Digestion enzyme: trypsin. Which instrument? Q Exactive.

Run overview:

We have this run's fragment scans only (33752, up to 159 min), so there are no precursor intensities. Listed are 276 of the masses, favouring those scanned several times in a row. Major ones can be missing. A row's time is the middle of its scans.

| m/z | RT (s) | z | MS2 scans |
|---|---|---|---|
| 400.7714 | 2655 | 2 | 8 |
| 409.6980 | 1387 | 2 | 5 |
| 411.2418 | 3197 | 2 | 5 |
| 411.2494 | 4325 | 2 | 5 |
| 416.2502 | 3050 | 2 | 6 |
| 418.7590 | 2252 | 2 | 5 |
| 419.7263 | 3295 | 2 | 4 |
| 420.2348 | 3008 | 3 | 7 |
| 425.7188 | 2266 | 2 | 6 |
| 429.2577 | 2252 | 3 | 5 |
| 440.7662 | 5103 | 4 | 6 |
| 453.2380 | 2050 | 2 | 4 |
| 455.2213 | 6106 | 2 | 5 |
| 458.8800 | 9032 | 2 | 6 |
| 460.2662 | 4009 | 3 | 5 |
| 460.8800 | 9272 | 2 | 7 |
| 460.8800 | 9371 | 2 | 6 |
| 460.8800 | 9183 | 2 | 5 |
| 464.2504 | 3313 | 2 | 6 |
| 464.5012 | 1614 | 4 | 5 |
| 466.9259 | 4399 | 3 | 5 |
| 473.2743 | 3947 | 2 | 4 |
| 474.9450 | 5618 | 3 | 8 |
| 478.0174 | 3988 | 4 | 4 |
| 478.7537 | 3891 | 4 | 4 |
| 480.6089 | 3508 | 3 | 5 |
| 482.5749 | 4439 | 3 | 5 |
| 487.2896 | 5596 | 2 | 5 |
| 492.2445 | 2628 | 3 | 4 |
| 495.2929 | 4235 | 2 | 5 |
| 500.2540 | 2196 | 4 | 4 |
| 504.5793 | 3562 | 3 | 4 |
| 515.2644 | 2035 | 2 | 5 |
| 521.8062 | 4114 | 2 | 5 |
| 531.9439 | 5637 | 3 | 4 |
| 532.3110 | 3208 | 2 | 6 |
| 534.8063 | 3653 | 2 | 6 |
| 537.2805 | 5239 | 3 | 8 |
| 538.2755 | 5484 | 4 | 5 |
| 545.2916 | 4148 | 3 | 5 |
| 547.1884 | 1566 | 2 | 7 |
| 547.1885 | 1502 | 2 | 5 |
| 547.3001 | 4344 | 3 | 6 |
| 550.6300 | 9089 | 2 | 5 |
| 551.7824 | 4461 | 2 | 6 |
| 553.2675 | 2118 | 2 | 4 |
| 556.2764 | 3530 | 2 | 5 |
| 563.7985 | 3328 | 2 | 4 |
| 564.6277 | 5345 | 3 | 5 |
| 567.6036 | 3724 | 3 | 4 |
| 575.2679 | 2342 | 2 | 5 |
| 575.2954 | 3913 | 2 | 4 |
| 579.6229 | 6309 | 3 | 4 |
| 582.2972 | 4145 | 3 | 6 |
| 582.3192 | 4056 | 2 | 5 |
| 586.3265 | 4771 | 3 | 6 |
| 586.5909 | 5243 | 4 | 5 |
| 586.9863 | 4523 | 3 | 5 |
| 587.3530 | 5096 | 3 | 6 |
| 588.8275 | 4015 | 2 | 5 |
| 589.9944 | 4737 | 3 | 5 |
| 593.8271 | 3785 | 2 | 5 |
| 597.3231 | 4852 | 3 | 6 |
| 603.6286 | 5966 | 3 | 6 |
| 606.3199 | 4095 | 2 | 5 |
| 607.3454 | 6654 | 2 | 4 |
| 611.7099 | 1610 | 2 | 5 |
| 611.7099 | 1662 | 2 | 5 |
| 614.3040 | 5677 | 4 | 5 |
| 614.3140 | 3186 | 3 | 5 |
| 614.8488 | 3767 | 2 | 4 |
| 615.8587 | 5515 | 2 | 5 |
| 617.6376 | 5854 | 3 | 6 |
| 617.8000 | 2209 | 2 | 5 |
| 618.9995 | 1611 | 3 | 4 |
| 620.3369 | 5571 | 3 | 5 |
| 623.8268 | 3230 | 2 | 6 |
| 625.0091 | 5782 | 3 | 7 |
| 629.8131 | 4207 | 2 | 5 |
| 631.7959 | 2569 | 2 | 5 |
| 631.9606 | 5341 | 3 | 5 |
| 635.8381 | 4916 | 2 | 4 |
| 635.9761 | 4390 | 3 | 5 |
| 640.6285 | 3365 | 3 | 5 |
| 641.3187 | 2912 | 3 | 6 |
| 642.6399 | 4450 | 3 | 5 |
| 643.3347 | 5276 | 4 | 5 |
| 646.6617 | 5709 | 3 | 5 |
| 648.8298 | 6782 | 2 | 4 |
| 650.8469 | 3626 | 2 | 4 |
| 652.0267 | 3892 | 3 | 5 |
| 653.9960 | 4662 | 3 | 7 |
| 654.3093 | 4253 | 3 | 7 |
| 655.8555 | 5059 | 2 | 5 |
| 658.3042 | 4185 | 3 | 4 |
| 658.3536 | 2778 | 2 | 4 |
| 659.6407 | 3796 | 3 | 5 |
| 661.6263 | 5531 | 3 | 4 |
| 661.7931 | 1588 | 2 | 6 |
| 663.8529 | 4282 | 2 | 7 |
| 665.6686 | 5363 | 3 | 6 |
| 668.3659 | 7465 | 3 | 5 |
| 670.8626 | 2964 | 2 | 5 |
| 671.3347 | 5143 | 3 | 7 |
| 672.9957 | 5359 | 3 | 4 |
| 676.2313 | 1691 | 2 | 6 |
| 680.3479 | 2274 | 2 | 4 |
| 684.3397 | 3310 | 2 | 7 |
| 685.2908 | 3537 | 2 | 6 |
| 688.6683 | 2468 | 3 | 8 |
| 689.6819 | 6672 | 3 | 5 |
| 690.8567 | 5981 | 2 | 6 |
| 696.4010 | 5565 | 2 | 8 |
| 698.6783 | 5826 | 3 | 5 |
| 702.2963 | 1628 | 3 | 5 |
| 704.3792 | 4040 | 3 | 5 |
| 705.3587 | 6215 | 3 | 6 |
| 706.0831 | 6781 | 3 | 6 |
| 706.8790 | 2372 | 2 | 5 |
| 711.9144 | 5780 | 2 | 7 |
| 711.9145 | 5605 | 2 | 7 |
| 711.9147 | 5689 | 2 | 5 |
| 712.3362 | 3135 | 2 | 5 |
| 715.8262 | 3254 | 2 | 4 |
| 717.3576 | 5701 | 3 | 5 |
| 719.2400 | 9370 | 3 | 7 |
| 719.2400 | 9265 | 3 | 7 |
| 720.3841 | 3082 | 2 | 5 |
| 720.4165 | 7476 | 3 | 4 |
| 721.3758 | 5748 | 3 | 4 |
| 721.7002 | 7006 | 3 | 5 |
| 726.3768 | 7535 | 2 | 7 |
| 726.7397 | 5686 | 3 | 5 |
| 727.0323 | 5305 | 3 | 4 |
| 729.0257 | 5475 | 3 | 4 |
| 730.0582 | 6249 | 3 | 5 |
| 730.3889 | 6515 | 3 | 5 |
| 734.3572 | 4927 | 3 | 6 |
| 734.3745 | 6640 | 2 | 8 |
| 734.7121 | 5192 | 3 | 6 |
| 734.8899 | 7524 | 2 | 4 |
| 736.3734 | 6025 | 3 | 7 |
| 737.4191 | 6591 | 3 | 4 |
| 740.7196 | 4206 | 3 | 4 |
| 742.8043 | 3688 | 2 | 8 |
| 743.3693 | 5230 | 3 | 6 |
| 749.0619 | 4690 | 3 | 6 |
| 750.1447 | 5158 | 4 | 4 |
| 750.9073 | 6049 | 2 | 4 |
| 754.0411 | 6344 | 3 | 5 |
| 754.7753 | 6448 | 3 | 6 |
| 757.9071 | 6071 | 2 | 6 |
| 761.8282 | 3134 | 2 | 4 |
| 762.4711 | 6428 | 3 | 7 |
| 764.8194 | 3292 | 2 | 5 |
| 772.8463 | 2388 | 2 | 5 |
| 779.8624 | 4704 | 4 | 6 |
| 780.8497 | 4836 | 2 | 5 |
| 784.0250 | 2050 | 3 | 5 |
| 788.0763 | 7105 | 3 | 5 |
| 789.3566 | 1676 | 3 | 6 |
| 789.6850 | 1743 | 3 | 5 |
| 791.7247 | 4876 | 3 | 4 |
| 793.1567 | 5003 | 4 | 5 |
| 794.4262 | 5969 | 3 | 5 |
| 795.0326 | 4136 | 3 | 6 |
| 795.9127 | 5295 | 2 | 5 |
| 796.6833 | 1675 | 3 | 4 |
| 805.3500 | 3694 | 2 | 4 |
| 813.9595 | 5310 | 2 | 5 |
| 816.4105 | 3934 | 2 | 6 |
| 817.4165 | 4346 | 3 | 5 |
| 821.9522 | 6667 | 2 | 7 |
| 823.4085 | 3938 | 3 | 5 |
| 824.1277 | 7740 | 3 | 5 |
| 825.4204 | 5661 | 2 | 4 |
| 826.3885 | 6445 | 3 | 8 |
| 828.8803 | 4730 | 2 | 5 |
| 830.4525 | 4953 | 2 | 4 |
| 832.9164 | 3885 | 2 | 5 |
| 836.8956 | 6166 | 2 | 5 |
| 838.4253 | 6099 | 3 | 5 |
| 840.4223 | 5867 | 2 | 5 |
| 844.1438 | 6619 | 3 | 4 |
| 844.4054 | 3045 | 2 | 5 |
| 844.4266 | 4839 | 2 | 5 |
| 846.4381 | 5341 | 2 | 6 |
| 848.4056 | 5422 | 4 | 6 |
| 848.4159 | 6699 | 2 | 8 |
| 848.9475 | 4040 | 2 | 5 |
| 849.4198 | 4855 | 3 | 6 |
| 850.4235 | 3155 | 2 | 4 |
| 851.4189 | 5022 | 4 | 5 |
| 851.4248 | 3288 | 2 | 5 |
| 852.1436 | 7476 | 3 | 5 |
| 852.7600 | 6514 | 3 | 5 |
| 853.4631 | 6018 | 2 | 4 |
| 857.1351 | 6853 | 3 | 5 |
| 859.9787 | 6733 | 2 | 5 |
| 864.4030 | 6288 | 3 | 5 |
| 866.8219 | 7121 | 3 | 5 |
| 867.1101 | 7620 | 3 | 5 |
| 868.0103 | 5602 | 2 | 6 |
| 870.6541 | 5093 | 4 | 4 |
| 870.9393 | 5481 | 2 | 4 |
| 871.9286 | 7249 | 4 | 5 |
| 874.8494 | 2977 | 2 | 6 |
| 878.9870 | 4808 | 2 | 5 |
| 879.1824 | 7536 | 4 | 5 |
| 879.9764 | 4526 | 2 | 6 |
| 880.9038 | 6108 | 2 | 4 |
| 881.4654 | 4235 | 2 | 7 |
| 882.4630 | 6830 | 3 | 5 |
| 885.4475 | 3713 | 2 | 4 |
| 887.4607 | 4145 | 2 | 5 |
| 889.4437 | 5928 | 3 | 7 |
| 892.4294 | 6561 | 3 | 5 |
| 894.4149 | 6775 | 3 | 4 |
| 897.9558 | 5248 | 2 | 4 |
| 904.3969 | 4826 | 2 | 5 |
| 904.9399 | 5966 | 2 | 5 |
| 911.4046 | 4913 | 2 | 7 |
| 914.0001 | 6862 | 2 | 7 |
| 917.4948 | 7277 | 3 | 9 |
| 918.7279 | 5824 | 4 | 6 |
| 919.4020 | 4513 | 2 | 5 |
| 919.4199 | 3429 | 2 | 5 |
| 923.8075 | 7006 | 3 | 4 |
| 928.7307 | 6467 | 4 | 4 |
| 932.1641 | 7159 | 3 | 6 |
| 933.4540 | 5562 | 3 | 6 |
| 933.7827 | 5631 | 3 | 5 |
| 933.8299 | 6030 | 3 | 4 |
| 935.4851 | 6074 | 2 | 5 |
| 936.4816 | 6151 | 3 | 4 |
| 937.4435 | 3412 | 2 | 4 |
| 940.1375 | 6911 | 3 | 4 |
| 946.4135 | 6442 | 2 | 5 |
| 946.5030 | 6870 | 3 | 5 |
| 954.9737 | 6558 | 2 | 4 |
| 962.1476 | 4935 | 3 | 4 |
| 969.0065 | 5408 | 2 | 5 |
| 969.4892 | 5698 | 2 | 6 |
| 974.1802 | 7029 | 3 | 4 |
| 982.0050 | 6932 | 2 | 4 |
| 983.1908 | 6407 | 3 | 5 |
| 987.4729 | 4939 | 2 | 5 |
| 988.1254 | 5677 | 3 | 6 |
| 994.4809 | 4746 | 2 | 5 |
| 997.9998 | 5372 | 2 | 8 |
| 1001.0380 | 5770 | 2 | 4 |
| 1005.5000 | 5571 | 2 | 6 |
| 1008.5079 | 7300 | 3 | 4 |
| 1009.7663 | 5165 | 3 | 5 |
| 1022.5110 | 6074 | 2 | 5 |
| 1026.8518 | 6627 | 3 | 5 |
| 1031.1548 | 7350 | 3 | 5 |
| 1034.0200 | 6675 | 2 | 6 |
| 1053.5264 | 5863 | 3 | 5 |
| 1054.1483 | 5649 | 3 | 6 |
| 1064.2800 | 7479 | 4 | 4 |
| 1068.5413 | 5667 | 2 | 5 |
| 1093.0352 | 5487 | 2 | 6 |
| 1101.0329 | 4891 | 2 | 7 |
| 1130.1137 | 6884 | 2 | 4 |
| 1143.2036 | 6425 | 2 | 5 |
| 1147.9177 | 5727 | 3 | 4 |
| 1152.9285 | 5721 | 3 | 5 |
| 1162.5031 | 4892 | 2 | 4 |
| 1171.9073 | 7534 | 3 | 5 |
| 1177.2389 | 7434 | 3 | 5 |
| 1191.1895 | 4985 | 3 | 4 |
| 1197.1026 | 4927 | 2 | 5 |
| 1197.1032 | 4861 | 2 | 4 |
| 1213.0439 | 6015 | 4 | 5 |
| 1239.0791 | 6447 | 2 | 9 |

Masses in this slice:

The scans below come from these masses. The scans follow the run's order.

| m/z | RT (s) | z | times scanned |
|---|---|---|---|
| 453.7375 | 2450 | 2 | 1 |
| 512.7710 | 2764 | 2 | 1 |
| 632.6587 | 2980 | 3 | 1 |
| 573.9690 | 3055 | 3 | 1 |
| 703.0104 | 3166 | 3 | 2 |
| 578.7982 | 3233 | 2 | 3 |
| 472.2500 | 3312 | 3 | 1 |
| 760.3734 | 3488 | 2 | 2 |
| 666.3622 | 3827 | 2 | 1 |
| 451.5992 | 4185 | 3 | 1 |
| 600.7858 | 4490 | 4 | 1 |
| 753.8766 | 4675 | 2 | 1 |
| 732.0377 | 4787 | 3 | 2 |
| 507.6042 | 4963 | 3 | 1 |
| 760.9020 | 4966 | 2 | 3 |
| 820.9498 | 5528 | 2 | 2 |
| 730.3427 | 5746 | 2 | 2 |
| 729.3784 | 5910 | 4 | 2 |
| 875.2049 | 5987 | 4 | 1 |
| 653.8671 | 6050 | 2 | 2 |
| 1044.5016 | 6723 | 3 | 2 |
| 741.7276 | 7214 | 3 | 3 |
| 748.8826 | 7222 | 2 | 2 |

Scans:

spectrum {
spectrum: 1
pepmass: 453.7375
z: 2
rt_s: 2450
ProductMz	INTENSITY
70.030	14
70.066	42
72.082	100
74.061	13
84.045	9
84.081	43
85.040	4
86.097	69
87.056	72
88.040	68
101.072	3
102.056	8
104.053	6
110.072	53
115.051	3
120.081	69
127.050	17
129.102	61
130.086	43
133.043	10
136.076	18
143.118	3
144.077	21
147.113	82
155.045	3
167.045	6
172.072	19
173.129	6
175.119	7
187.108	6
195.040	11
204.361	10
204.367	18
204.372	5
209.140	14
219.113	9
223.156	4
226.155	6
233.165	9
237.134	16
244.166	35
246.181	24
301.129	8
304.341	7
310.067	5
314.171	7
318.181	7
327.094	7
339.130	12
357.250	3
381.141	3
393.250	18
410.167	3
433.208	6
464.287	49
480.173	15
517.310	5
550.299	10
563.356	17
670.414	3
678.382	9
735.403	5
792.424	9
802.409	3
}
Interpretation: NGGDVAFVK
ID confidence: 0.99
What each peak is: 147.113: y1; 246.181: y2; 393.250: y3; 464.287: y4; 563.356: y5; 678.382: y6; 735.403: y7; 792.424: y8; 172.072: b2; 129.102: y1-H2O; 130.086: y1-NH3; 155.045: b2-NH3; 327.094: b4-NH3; 87.056: a1; 144.077: a2; 115.051: GG internal; 219.113: AF internal; 318.181: VAF internal; 433.208: DVAF internal; 72.082: immonium V; 84.081: immonium K-NH3; 88.040: immonium D; 120.081: immonium F

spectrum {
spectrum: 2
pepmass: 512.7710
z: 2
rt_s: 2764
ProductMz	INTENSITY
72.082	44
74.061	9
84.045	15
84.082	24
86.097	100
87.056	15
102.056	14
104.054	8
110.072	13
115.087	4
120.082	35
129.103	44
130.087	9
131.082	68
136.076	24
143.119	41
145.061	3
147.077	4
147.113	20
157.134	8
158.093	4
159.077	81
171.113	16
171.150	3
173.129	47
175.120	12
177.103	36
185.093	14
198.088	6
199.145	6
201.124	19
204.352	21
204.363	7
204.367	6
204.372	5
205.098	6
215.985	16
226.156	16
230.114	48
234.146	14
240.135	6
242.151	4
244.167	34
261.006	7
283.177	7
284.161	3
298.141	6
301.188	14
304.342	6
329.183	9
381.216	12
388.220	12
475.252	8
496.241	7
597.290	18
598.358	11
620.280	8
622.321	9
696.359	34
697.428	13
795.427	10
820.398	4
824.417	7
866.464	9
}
Interpretation: SAAVVTDFSK
ID confidence: 0.99
What each peak is: 147.113: y1; 234.146: y2; 381.216: y3; 496.241: y4; 597.290: y5; 696.359: y6; 795.427: y7; 866.464: y8; 159.077: b2; 230.114: b3; 329.183: b4; 129.103: y1-H2O; 130.087: y1-NH3; 131.082: a2; 301.188: a4; 242.151: AAV internal; 72.082: immonium V; 74.061: immonium T; 84.082: immonium K-NH3; 120.082: immonium F

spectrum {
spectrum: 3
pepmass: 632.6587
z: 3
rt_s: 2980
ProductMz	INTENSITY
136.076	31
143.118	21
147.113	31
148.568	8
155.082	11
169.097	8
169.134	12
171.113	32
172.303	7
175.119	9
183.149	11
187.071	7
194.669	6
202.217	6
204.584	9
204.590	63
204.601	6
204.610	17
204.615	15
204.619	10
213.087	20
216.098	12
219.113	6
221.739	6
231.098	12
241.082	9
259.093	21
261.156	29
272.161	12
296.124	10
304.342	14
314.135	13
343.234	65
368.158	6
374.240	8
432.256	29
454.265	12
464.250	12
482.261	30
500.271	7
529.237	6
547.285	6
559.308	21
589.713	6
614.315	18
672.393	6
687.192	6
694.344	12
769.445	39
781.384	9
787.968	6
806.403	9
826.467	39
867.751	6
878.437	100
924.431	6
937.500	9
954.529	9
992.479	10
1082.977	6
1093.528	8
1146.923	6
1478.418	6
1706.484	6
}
Interpretation: EEKLPDTEQGPISEPVK
ID confidence: 0.99
What each peak is: 147.113: y1; 343.234: y3; 559.308: y5; 672.393: y6; 769.445: y7; 826.467: y8; 954.529: y9; 259.093: b2; 500.271: b4; 454.265: y4-H2O; 937.500: y9-NH3; 241.082: b2-H2O; 482.261: b4-H2O; 694.344: b6-H2O; 924.431: b8-H2O; 231.098: a2; 296.124: PDT-H2O internal; 314.135: PDT internal

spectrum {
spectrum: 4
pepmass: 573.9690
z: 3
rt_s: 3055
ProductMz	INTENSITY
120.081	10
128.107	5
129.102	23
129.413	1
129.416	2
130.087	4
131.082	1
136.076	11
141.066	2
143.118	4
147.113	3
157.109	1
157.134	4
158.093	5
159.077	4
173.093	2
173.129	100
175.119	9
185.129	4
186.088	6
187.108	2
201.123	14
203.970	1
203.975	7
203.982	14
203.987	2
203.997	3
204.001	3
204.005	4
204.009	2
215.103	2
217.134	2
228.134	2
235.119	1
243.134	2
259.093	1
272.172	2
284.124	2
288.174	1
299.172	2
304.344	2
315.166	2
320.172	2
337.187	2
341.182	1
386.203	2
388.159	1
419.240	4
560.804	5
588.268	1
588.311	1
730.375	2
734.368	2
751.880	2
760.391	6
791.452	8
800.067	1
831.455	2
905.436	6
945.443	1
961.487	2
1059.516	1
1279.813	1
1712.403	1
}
Interpretation: SINAVDYRPERPFR
ID confidence: 0.99
What each peak is: 175.119: y1; 419.240: y3; 288.174: y4 2+; 560.804: y8 2+; 760.391: y12 2+; 201.123: b2; 315.166: b3; 386.203: b4; 157.109: y1-H2O; 158.093: y1-NH3; 751.880: y12-NH3 2+; 173.129: a2; 186.088: NA internal; 187.108: VD-CO internal; 215.103: VD internal; 228.134: IN internal; 299.172: INA internal; 320.172: YR internal; 120.081: immonium F; 136.076: immonium Y

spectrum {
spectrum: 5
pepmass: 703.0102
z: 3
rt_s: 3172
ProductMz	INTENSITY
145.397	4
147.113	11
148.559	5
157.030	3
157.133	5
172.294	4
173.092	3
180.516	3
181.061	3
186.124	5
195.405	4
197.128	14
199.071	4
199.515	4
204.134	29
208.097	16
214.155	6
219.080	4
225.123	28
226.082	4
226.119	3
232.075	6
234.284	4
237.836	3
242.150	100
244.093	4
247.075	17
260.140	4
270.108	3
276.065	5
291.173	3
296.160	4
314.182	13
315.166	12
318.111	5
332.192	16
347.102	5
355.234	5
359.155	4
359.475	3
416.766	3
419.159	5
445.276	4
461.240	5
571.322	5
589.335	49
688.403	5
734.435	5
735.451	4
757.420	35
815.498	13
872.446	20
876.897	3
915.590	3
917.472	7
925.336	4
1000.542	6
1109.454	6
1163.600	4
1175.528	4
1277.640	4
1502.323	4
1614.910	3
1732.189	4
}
Interpretation: LQIAC(+57.02)DENYKDPTNLQGK
ID confidence: 0.99
What each peak is: 147.113: y1; 204.134: y2; 332.192: y3; 445.276: y4; 757.420: y7; 872.446: y8; 1000.542: y9; 1163.600: y10; 1277.640: y11; 876.897: y15 2+; 242.150: b2; 355.234: b3; 186.124: y2-H2O; 314.182: y3-H2O; 315.166: y3-NH3; 225.123: b2-NH3; 214.155: a2; 226.082: EN-H2O internal; 232.075: AC(+57.02) internal; 244.093: EN internal; 276.065: C(+57.02)D internal; 347.102: AC(+57.02)D internal

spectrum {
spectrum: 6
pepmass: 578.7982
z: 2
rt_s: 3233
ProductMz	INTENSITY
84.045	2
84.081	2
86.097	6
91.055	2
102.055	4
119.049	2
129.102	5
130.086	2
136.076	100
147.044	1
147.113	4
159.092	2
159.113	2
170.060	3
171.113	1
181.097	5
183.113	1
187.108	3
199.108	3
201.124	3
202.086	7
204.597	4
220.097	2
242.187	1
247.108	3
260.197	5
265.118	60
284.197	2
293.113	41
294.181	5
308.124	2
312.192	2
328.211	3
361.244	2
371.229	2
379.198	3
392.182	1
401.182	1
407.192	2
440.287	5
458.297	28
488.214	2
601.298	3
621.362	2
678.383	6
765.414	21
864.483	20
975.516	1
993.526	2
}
Interpretation: YEVSGYPTIK
ID confidence: 0.99
What each peak is: 147.113: y1; 260.197: y2; 361.244: y3; 458.297: y4; 621.362: y5; 678.383: y6; 765.414: y7; 864.483: y8; 993.526: y9; 293.113: b2; 392.182: b3; 129.102: y1-H2O; 130.086: y1-NH3; 242.187: y2-H2O; 440.287: y4-H2O; 975.516: y9-H2O; 265.118: a2; 159.113: VS-CO internal; 171.113: PT-CO internal; 181.097: PT-H2O internal; 187.108: VS internal; 199.108: PT internal; 294.181: PTI-H2O internal; 308.124: SGY internal; 312.192: PTI internal; 407.192: VSGY internal; 84.045: immonium E-H2O; 84.081: immonium K-NH3; 86.097: immonium L/I; 102.055: immonium E; 136.076: immonium Y

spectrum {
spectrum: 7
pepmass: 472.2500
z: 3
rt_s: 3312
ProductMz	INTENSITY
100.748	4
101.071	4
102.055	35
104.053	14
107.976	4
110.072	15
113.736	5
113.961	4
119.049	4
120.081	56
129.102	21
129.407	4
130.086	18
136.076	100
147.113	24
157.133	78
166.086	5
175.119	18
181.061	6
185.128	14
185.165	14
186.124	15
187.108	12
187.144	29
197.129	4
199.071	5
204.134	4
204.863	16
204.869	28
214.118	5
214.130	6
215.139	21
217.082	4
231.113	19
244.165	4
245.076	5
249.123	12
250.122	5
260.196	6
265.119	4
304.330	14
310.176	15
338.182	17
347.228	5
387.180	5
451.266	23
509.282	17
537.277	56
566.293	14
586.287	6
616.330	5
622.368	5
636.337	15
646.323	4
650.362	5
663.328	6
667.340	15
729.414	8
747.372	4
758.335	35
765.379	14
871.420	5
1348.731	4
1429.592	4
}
Interpretation: RGPPEIEGMTSLK
ID confidence: 0.99
What each peak is: 147.113: y1; 260.196: y2; 347.228: y3; 636.337: y6; 765.379: y7; 214.130: b2; 537.277: b5; 650.362: b6; 129.102: y1-H2O; 130.086: y1-NH3; 747.372: y7-H2O; 509.282: a5; 622.368: a6; 102.055: immonium E; 104.053: immonium M

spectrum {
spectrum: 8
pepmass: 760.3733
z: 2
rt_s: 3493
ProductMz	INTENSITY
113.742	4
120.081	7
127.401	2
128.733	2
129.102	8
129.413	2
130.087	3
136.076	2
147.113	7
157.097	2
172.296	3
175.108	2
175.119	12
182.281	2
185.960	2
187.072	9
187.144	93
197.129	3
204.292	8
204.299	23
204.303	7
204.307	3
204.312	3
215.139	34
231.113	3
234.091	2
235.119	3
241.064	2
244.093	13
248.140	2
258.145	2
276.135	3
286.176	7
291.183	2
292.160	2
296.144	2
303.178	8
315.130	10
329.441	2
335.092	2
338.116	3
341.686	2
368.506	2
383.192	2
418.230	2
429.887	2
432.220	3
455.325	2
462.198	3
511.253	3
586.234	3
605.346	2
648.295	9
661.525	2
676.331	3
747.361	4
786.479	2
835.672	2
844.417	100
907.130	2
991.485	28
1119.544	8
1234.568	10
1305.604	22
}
Interpretation: TIADQFPVSEEGAR
ID confidence: 0.99
What each peak is: 175.119: y1; 303.178: y3; 432.220: y4; 648.295: y6; 747.361: y7; 844.417: y8; 991.485: y9; 1119.544: y10; 1234.568: y11; 1305.604: y12; 215.139: b2; 286.176: b3; 676.331: b6; 197.129: b2-H2O; 383.192: b4-H2O; 511.253: b5-H2O; 187.144: a2; 187.072: AD internal; 244.093: DQ internal; 248.140: QF-CO internal; 276.135: QF internal; 315.130: ADQ internal; 462.198: ADQF internal; 120.081: immonium F

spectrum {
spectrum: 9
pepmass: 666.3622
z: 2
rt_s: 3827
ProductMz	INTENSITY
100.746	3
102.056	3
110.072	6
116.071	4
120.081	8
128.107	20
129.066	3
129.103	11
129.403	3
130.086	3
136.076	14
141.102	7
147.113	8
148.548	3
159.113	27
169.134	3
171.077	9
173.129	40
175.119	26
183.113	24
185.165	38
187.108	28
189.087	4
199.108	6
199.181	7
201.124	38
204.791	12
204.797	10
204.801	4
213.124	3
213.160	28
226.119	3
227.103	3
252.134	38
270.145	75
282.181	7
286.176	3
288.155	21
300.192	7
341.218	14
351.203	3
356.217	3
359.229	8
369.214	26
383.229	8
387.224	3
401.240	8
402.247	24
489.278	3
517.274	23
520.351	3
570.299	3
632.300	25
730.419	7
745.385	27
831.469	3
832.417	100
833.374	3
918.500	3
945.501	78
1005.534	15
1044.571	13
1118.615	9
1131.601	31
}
Interpretation: VTSVLSLDDQVR
ID confidence: 0.99
What each peak is: 175.119: y1; 402.247: y3; 517.274: y4; 632.300: y5; 745.385: y6; 832.417: y7; 945.501: y8; 1044.571: y9; 1131.601: y10; 201.124: b2; 288.155: b3; 387.224: b4; 183.113: b2-H2O; 270.145: b3-H2O; 369.214: b4-H2O; 173.129: a2; 359.229: a4; 159.113: SV-CO internal; 171.077: TS-H2O internal; 185.165: VL-CO internal; 187.108: SV internal; 189.087: TS internal; 213.160: VL internal; 282.181: SVL-H2O internal; 300.192: SVL internal; 401.240: TSVL internal

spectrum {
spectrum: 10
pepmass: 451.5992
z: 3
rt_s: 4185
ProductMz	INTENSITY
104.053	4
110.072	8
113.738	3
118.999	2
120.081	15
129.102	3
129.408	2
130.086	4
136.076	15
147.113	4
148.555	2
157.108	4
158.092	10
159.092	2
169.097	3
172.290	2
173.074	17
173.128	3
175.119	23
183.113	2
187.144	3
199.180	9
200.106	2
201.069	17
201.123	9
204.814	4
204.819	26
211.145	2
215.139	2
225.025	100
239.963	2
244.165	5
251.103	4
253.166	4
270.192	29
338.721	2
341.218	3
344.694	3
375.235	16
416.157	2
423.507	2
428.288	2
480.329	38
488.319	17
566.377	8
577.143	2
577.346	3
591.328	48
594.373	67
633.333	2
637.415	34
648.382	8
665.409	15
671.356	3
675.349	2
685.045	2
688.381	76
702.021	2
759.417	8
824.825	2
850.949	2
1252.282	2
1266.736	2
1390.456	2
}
Interpretation: RLPLNAPCLSLR
ID confidence: 0.99
What each peak is: 175.119: y1; 375.235: y3; 488.319: y4; 591.328: y5; 688.381: y6; 344.694: y6 2+; 759.417: y7; 270.192: b2; 480.329: b4; 594.373: b5; 665.409: b6; 157.108: y1-H2O; 158.092: y1-NH3; 671.356: y6-NH3; 253.166: b2-NH3; 577.346: b5-NH3; 648.382: b6-NH3; 566.377: a5; 637.415: a6; 169.097: AP internal; 173.074: PC-CO internal; 173.128: LS-CO internal; 183.113: LS-H2O internal; 201.069: PC internal; 201.123: LS internal; 211.145: LP internal

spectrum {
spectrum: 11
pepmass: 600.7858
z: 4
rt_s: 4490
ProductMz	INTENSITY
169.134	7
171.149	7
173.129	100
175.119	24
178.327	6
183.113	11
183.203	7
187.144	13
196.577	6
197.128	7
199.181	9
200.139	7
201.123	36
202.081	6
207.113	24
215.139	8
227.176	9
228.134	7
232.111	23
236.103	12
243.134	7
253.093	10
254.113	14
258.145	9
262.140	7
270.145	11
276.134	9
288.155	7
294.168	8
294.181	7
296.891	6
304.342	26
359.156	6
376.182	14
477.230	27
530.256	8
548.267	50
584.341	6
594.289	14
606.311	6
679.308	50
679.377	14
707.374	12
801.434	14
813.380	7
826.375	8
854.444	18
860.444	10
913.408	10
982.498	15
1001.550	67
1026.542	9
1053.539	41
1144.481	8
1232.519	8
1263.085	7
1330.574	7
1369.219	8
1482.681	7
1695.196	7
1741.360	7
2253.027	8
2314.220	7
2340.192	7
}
Interpretation: RHWGGIFQAPSSYSFMATNDK
ID confidence: 0.99
What each peak is: 262.140: y2; 376.182: y3; 477.230: y4; 548.267: y5; 679.308: y6; 826.375: y7; 913.408: y8; 294.168: b2; 594.289: b5; 707.374: b6; 854.444: b7; 982.498: b8; 1053.539: b9; 359.156: y3-NH3; 530.256: y5-H2O; 1232.519: y11-H2O; 1330.574: y12-NH3; 232.111: b3-NH3 2+; 679.377: a6; 228.134: GGI internal

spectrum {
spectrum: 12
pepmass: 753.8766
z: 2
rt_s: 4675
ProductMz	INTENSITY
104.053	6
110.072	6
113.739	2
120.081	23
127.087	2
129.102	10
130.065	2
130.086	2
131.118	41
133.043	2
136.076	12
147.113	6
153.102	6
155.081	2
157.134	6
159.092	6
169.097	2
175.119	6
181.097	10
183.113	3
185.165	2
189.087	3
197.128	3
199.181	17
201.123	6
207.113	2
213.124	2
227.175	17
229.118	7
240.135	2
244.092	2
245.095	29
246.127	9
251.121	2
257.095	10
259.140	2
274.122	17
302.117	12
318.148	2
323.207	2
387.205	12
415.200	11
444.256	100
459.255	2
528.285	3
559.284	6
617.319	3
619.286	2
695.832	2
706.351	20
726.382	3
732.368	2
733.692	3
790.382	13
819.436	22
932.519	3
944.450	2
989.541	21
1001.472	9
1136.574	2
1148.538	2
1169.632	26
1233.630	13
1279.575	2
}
Interpretation: unidentified

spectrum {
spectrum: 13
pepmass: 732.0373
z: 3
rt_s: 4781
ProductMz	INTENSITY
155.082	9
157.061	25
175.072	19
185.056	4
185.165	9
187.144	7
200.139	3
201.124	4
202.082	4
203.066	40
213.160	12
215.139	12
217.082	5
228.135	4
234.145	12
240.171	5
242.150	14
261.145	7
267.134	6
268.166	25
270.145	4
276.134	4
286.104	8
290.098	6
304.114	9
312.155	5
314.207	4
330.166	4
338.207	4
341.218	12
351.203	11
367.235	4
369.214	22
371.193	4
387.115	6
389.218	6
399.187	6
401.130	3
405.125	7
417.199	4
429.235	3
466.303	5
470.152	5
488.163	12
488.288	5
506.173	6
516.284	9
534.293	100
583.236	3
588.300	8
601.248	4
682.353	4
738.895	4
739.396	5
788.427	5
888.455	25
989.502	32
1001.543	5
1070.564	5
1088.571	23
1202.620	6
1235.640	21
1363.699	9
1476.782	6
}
Interpretation: SDSDTIVLQFVTGSRPQESK
ID confidence: 0.75
What each peak is: 234.145: y2; 588.300: y5; 888.455: y8; 989.502: y9; 1088.571: y10; 1235.640: y11; 682.353: y12 2+; 1476.782: y13; 738.895: y13 2+; 788.427: y14 2+; 203.066: b2; 290.098: b3; 405.125: b4; 506.173: b5; 1070.564: y10-H2O; 185.056: b2-H2O; 387.115: b4-H2O; 488.163: b5-H2O; 601.248: b6-H2O; 175.072: a2; 286.104: SDT-H2O internal; 304.114: SDT internal; 312.155: DTI-H2O internal; 314.207: TIV internal; 330.166: DTI internal; 341.218: VLQ internal; 389.218: LQF internal; 417.199: SDTI internal; 429.235: DTIV internal; 488.288: VLQF internal; 739.396: y13 2+ iso1

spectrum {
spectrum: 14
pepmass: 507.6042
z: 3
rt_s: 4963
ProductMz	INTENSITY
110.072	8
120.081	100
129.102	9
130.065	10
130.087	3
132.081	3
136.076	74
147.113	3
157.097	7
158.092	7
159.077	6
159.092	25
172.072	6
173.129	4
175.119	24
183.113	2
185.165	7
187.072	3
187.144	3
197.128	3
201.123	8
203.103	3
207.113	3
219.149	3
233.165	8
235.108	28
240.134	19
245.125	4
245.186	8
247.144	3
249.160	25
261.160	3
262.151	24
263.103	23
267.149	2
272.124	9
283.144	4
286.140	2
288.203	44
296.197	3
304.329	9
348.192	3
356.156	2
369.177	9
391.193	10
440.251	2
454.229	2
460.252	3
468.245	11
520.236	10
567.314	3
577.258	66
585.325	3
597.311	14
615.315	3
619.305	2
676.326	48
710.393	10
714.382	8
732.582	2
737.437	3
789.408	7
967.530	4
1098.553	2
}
Interpretation: VGDLTVFIVGEESR
ID confidence: 0.99
What each peak is: 175.119: y1; 262.151: y2; 391.193: y3; 520.236: y4; 577.258: y5; 676.326: y6; 789.408: y7; 157.097: b2; 272.124: b3; 585.325: b6; 158.092: y1-NH3; 245.125: y2-NH3; 468.245: b5-H2O; 567.314: b6-H2O; 714.382: b7-H2O; 129.102: a2; 159.077: GE-CO internal; 173.129: TV-CO internal; 183.113: TV-H2O internal; 187.072: GE internal; 201.123: TV internal; 219.149: VF-CO internal; 233.165: FI-CO internal; 247.144: VF internal; 261.160: FI internal; 286.140: GDL internal; 348.192: TVF internal; 120.081: immonium F

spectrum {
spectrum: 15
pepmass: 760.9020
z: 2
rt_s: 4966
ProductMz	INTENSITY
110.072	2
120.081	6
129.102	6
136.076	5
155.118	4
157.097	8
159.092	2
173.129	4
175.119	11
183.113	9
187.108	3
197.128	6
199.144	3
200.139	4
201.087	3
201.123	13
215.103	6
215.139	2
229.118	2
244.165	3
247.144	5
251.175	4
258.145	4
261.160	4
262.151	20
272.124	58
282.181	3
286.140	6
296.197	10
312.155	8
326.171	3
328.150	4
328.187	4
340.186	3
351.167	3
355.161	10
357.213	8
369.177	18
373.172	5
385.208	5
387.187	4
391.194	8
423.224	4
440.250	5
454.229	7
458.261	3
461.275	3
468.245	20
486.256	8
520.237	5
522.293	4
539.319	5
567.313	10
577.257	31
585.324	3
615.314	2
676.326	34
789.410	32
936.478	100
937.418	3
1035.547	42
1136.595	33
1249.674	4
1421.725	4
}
Same neutral mass as scan 14, at another charge and at about the same time. Recurring here: that scan's b6, y1, y2, y3, y4, y5, y6 and y7.
Interpretation: VGDLTVFIVGEESR
ID confidence: 0.99
What each peak is: 175.119: y1; 262.151: y2; 391.194: y3; 520.237: y4; 577.257: y5; 676.326: y6; 789.410: y7; 936.478: y8; 1035.547: y9; 1136.595: y10; 1249.674: y11; 1421.725: y13; 157.097: b2; 272.124: b3; 385.208: b4; 486.256: b5; 585.324: b6; 468.245: b5-H2O; 567.313: b6-H2O; 129.102: a2; 357.213: a4; 458.261: a5; 173.129: TV-CO internal; 183.113: TV-H2O internal; 197.128: LT-H2O internal; 201.123: TV internal; 215.139: LT internal; 229.118: DL internal; 247.144: VF internal; 261.160: FI internal; 286.140: GDL internal; 387.187: GDLT internal; 461.275: LTVF internal; 120.081: immonium F

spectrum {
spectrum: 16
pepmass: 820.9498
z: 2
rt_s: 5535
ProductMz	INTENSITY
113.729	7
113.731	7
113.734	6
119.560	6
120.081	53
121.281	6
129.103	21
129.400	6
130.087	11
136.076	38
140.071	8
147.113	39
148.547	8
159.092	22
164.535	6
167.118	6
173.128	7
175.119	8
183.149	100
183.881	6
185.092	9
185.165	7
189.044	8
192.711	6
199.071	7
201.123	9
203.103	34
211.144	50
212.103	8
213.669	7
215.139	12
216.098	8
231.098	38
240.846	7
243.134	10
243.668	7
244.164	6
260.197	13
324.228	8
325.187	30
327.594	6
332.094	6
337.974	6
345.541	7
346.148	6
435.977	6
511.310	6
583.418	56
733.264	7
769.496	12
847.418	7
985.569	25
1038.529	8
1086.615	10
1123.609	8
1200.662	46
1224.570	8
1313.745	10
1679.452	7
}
Interpretation: TEPLNTSEWPLLLK
ID confidence: 0.99
What each peak is: 147.113: y1; 260.197: y2; 583.418: y5; 769.496: y6; 985.569: y8; 1086.615: y9; 1200.662: y10; 1313.745: y11; 231.098: b2; 129.103: y1-H2O; 130.087: y1-NH3; 203.103: a2; 324.228: PLL internal; 325.187: PLN internal; 159.092: immonium W

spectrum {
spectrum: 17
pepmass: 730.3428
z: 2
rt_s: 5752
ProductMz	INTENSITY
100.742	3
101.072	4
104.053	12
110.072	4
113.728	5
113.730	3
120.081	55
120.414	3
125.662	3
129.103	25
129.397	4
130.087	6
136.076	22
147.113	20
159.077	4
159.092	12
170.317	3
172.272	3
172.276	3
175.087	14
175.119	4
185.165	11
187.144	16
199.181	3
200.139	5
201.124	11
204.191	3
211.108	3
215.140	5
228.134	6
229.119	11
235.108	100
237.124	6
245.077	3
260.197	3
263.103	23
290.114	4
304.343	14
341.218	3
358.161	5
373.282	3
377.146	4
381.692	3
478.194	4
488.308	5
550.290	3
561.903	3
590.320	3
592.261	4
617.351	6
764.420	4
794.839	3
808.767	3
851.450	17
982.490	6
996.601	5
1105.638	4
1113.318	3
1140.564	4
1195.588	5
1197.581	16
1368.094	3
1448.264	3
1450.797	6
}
Interpretation: DFGGTMSFEDLLK
ID confidence: 0.99
What each peak is: 147.113: y1; 260.197: y2; 373.282: y3; 488.308: y4; 617.351: y5; 764.420: y6; 851.450: y7; 982.490: y8; 1140.564: y10; 1197.581: y11; 263.103: b2; 377.146: b4; 478.194: b5; 129.103: y1-H2O; 130.087: y1-NH3; 235.108: a2; 159.077: GT internal; 201.124: DL-CO internal; 229.119: DL internal; 245.077: ED internal; 358.161: EDL internal; 104.053: immonium M; 120.081: immonium F

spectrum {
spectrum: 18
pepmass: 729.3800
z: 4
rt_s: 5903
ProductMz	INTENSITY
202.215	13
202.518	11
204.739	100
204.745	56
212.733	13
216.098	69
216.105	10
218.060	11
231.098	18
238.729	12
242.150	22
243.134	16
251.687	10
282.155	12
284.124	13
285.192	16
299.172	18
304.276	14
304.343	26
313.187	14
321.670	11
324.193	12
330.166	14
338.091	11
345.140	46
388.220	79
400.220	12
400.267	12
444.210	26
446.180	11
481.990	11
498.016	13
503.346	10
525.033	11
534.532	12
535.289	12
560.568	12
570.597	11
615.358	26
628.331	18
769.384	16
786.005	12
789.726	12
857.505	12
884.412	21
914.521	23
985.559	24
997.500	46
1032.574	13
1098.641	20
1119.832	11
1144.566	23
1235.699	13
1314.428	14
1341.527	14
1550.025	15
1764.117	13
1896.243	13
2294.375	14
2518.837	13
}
Interpretation: AINTEVVGC(+57.02)SVDSVFTHLAWINTPRK
ID confidence: 0.90
What each peak is: 400.267: y3; 615.358: y5; 914.521: y7; 985.559: y8; 1098.641: y9; 1235.699: y10; 299.172: b3; 400.220: b4; 628.331: b6

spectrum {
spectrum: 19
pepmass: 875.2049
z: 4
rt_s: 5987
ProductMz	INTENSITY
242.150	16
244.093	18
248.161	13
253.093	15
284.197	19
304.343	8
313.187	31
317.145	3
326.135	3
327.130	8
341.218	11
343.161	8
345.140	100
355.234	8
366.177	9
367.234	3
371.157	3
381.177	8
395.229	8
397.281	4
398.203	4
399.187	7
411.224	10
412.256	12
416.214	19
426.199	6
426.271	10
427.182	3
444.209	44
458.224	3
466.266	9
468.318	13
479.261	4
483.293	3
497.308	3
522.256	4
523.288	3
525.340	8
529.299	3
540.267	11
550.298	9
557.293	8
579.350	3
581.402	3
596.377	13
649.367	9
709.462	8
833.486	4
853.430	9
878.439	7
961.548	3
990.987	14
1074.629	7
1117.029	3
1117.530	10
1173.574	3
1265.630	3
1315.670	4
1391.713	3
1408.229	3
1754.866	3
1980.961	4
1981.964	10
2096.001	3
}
Interpretation: TDQVIQALVALIHDPEPEHPLRGDLAEEYTK
ID confidence: 0.90
What each peak is: 248.161: y2; 411.224: y3; 540.267: y4; 853.430: y7; 1391.713: y12; 1754.866: y15; 1980.961: y17; 990.987: y17 2+; 2096.001: y18; 1117.029: y19 2+; 1173.574: y20 2+; 1265.630: y22 2+; 345.140: b3; 444.209: b4; 557.293: b5; 522.256: y4-H2O; 327.130: b3-H2O; 426.199: b4-H2O; 427.182: b4-NH3; 317.145: a3; 416.214: a4; 529.299: a5; 242.150: IQ internal; 244.093: DQ internal; 253.093: HD internal; 284.197: ALV internal; 313.187: IQA internal; 341.218: QVI internal; 343.161: DQV internal; 355.234: ALVA internal; 366.177: IHD internal; 397.281: LVAL internal; 412.256: VIQA internal; 426.271: IQAL internal; 479.261: LIHD internal

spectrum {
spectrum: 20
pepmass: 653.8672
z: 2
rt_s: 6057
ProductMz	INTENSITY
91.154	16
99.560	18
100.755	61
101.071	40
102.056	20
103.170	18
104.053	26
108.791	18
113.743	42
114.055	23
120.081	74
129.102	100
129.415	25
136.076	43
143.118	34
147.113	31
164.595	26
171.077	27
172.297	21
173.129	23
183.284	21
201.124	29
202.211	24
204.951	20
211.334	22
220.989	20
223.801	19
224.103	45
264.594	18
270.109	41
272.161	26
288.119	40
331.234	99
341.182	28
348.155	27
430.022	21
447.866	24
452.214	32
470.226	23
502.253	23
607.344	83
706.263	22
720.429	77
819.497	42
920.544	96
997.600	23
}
Interpretation: ESAVTVLFEALK
ID confidence: 0.99
What each peak is: 147.113: y1; 331.234: y3; 607.344: y5; 720.429: y6; 819.497: y7; 920.544: y8; 288.119: b3; 129.102: y1-H2O; 270.109: b3-H2O; 470.226: b5-H2O; 102.056: a1; 272.161: AVT internal; 348.155: FEA internal; 120.081: immonium F

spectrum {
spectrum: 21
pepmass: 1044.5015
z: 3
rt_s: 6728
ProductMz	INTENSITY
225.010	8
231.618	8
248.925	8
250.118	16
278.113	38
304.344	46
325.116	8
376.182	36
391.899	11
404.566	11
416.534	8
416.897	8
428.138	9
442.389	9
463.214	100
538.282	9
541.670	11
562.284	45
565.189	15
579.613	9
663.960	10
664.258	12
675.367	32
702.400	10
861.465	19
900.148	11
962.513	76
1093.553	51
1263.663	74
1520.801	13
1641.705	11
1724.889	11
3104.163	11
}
Interpretation: NYDGDVQSDTLAQGFGSLGLMTSVLVSGDGK
ID confidence: 0.90
What each peak is: 376.182: y4; 463.214: y5; 562.284: y6; 675.367: y7; 861.465: y9; 962.513: y10; 1093.553: y11; 1263.663: y13; 1520.801: y16; 1724.889: y18; 278.113: b2; 565.189: b5; 664.258: b6; 538.282: y11-H2O 2+; 250.118: a2

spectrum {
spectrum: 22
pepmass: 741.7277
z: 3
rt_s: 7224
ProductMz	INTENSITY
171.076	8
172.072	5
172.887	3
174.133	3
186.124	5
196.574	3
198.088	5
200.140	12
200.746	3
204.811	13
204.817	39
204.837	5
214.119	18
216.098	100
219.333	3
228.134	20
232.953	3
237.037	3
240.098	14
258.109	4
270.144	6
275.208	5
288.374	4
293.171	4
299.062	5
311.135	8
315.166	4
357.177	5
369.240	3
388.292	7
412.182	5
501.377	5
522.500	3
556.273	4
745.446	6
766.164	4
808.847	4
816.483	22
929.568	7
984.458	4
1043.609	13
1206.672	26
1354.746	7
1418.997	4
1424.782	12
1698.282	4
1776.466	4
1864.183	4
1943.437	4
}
Interpretation: TNVNIEQAFYNLAEDILKK
ID confidence: 0.99
What each peak is: 275.208: y2; 388.292: y3; 501.377: y4; 745.446: y6; 816.483: y7; 929.568: y8; 1043.609: y9; 1206.672: y10; 1424.782: y12; 216.098: b2; 315.166: b3; 198.088: b2-H2O; 412.182: b4-NH3; 186.124: NV-CO internal; 200.140: NI-CO internal; 214.119: NV internal; 228.134: NI internal; 240.098: EQ-H2O internal; 258.109: EQ internal; 357.177: NIE internal

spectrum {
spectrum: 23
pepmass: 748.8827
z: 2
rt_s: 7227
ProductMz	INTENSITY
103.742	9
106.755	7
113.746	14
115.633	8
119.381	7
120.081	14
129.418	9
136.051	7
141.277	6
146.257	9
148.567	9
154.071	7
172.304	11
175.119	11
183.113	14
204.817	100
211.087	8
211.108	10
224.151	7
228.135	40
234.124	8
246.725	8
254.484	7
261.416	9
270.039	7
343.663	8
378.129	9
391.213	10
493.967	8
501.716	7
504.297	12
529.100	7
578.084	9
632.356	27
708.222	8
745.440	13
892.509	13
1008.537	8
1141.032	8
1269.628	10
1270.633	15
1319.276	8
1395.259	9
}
Interpretation: LNFDDFLQIICR
ID confidence: 0.99
What each peak is: 175.119: y1; 391.213: y3; 504.297: y4; 632.356: y5; 745.440: y6; 892.509: y7; 1269.628: y10; 228.135: b2; 211.108: b2-NH3; 378.129: FDD internal; 120.081: immonium F; 1270.633: y10 iso1

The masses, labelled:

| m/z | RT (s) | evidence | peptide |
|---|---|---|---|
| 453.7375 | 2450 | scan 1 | NGGDVAFVK |
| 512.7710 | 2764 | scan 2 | SAAVVTDFSK |
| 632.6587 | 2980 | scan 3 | EEKLPDTEQGPISEPVK |
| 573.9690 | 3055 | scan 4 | SINAVDYRPERPFR |
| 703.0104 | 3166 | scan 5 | LQIAC(+57.02)DENYKDPTNLQGK |
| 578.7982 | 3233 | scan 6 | YEVSGYPTIK |
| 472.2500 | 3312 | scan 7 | RGPPEIEGMTSLK |
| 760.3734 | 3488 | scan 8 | TIADQFPVSEEGAR |
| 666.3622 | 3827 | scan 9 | VTSVLSLDDQVR |
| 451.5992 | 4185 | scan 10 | RLPLNAPCLSLR |
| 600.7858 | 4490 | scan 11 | RHWGGIFQAPSSYSFMATNDK |
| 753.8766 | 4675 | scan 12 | not assigned |
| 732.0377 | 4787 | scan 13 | SDSDTIVLQFVTGSRPQESK (uncertain) |
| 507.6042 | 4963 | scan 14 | VGDLTVFIVGEESR |
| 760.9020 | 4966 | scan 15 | VGDLTVFIVGEESR |
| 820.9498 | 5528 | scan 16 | TEPLNTSEWPLLLK |
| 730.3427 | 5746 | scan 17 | DFGGTMSFEDLLK |
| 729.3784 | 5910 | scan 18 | AINTEVVGC(+57.02)SVDSVFTHLAWINTPRK |
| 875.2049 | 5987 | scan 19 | TDQVIQALVALIHDPEPEHPLRGDLAEEYTK |
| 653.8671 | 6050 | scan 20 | ESAVTVLFEALK |
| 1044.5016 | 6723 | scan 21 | NYDGDVQSDTLAQGFGSLGLMTSVLVSGDGK |
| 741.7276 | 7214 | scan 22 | TNVNIEQAFYNLAEDILKK |
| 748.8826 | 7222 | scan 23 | LNFDDFLQIICR |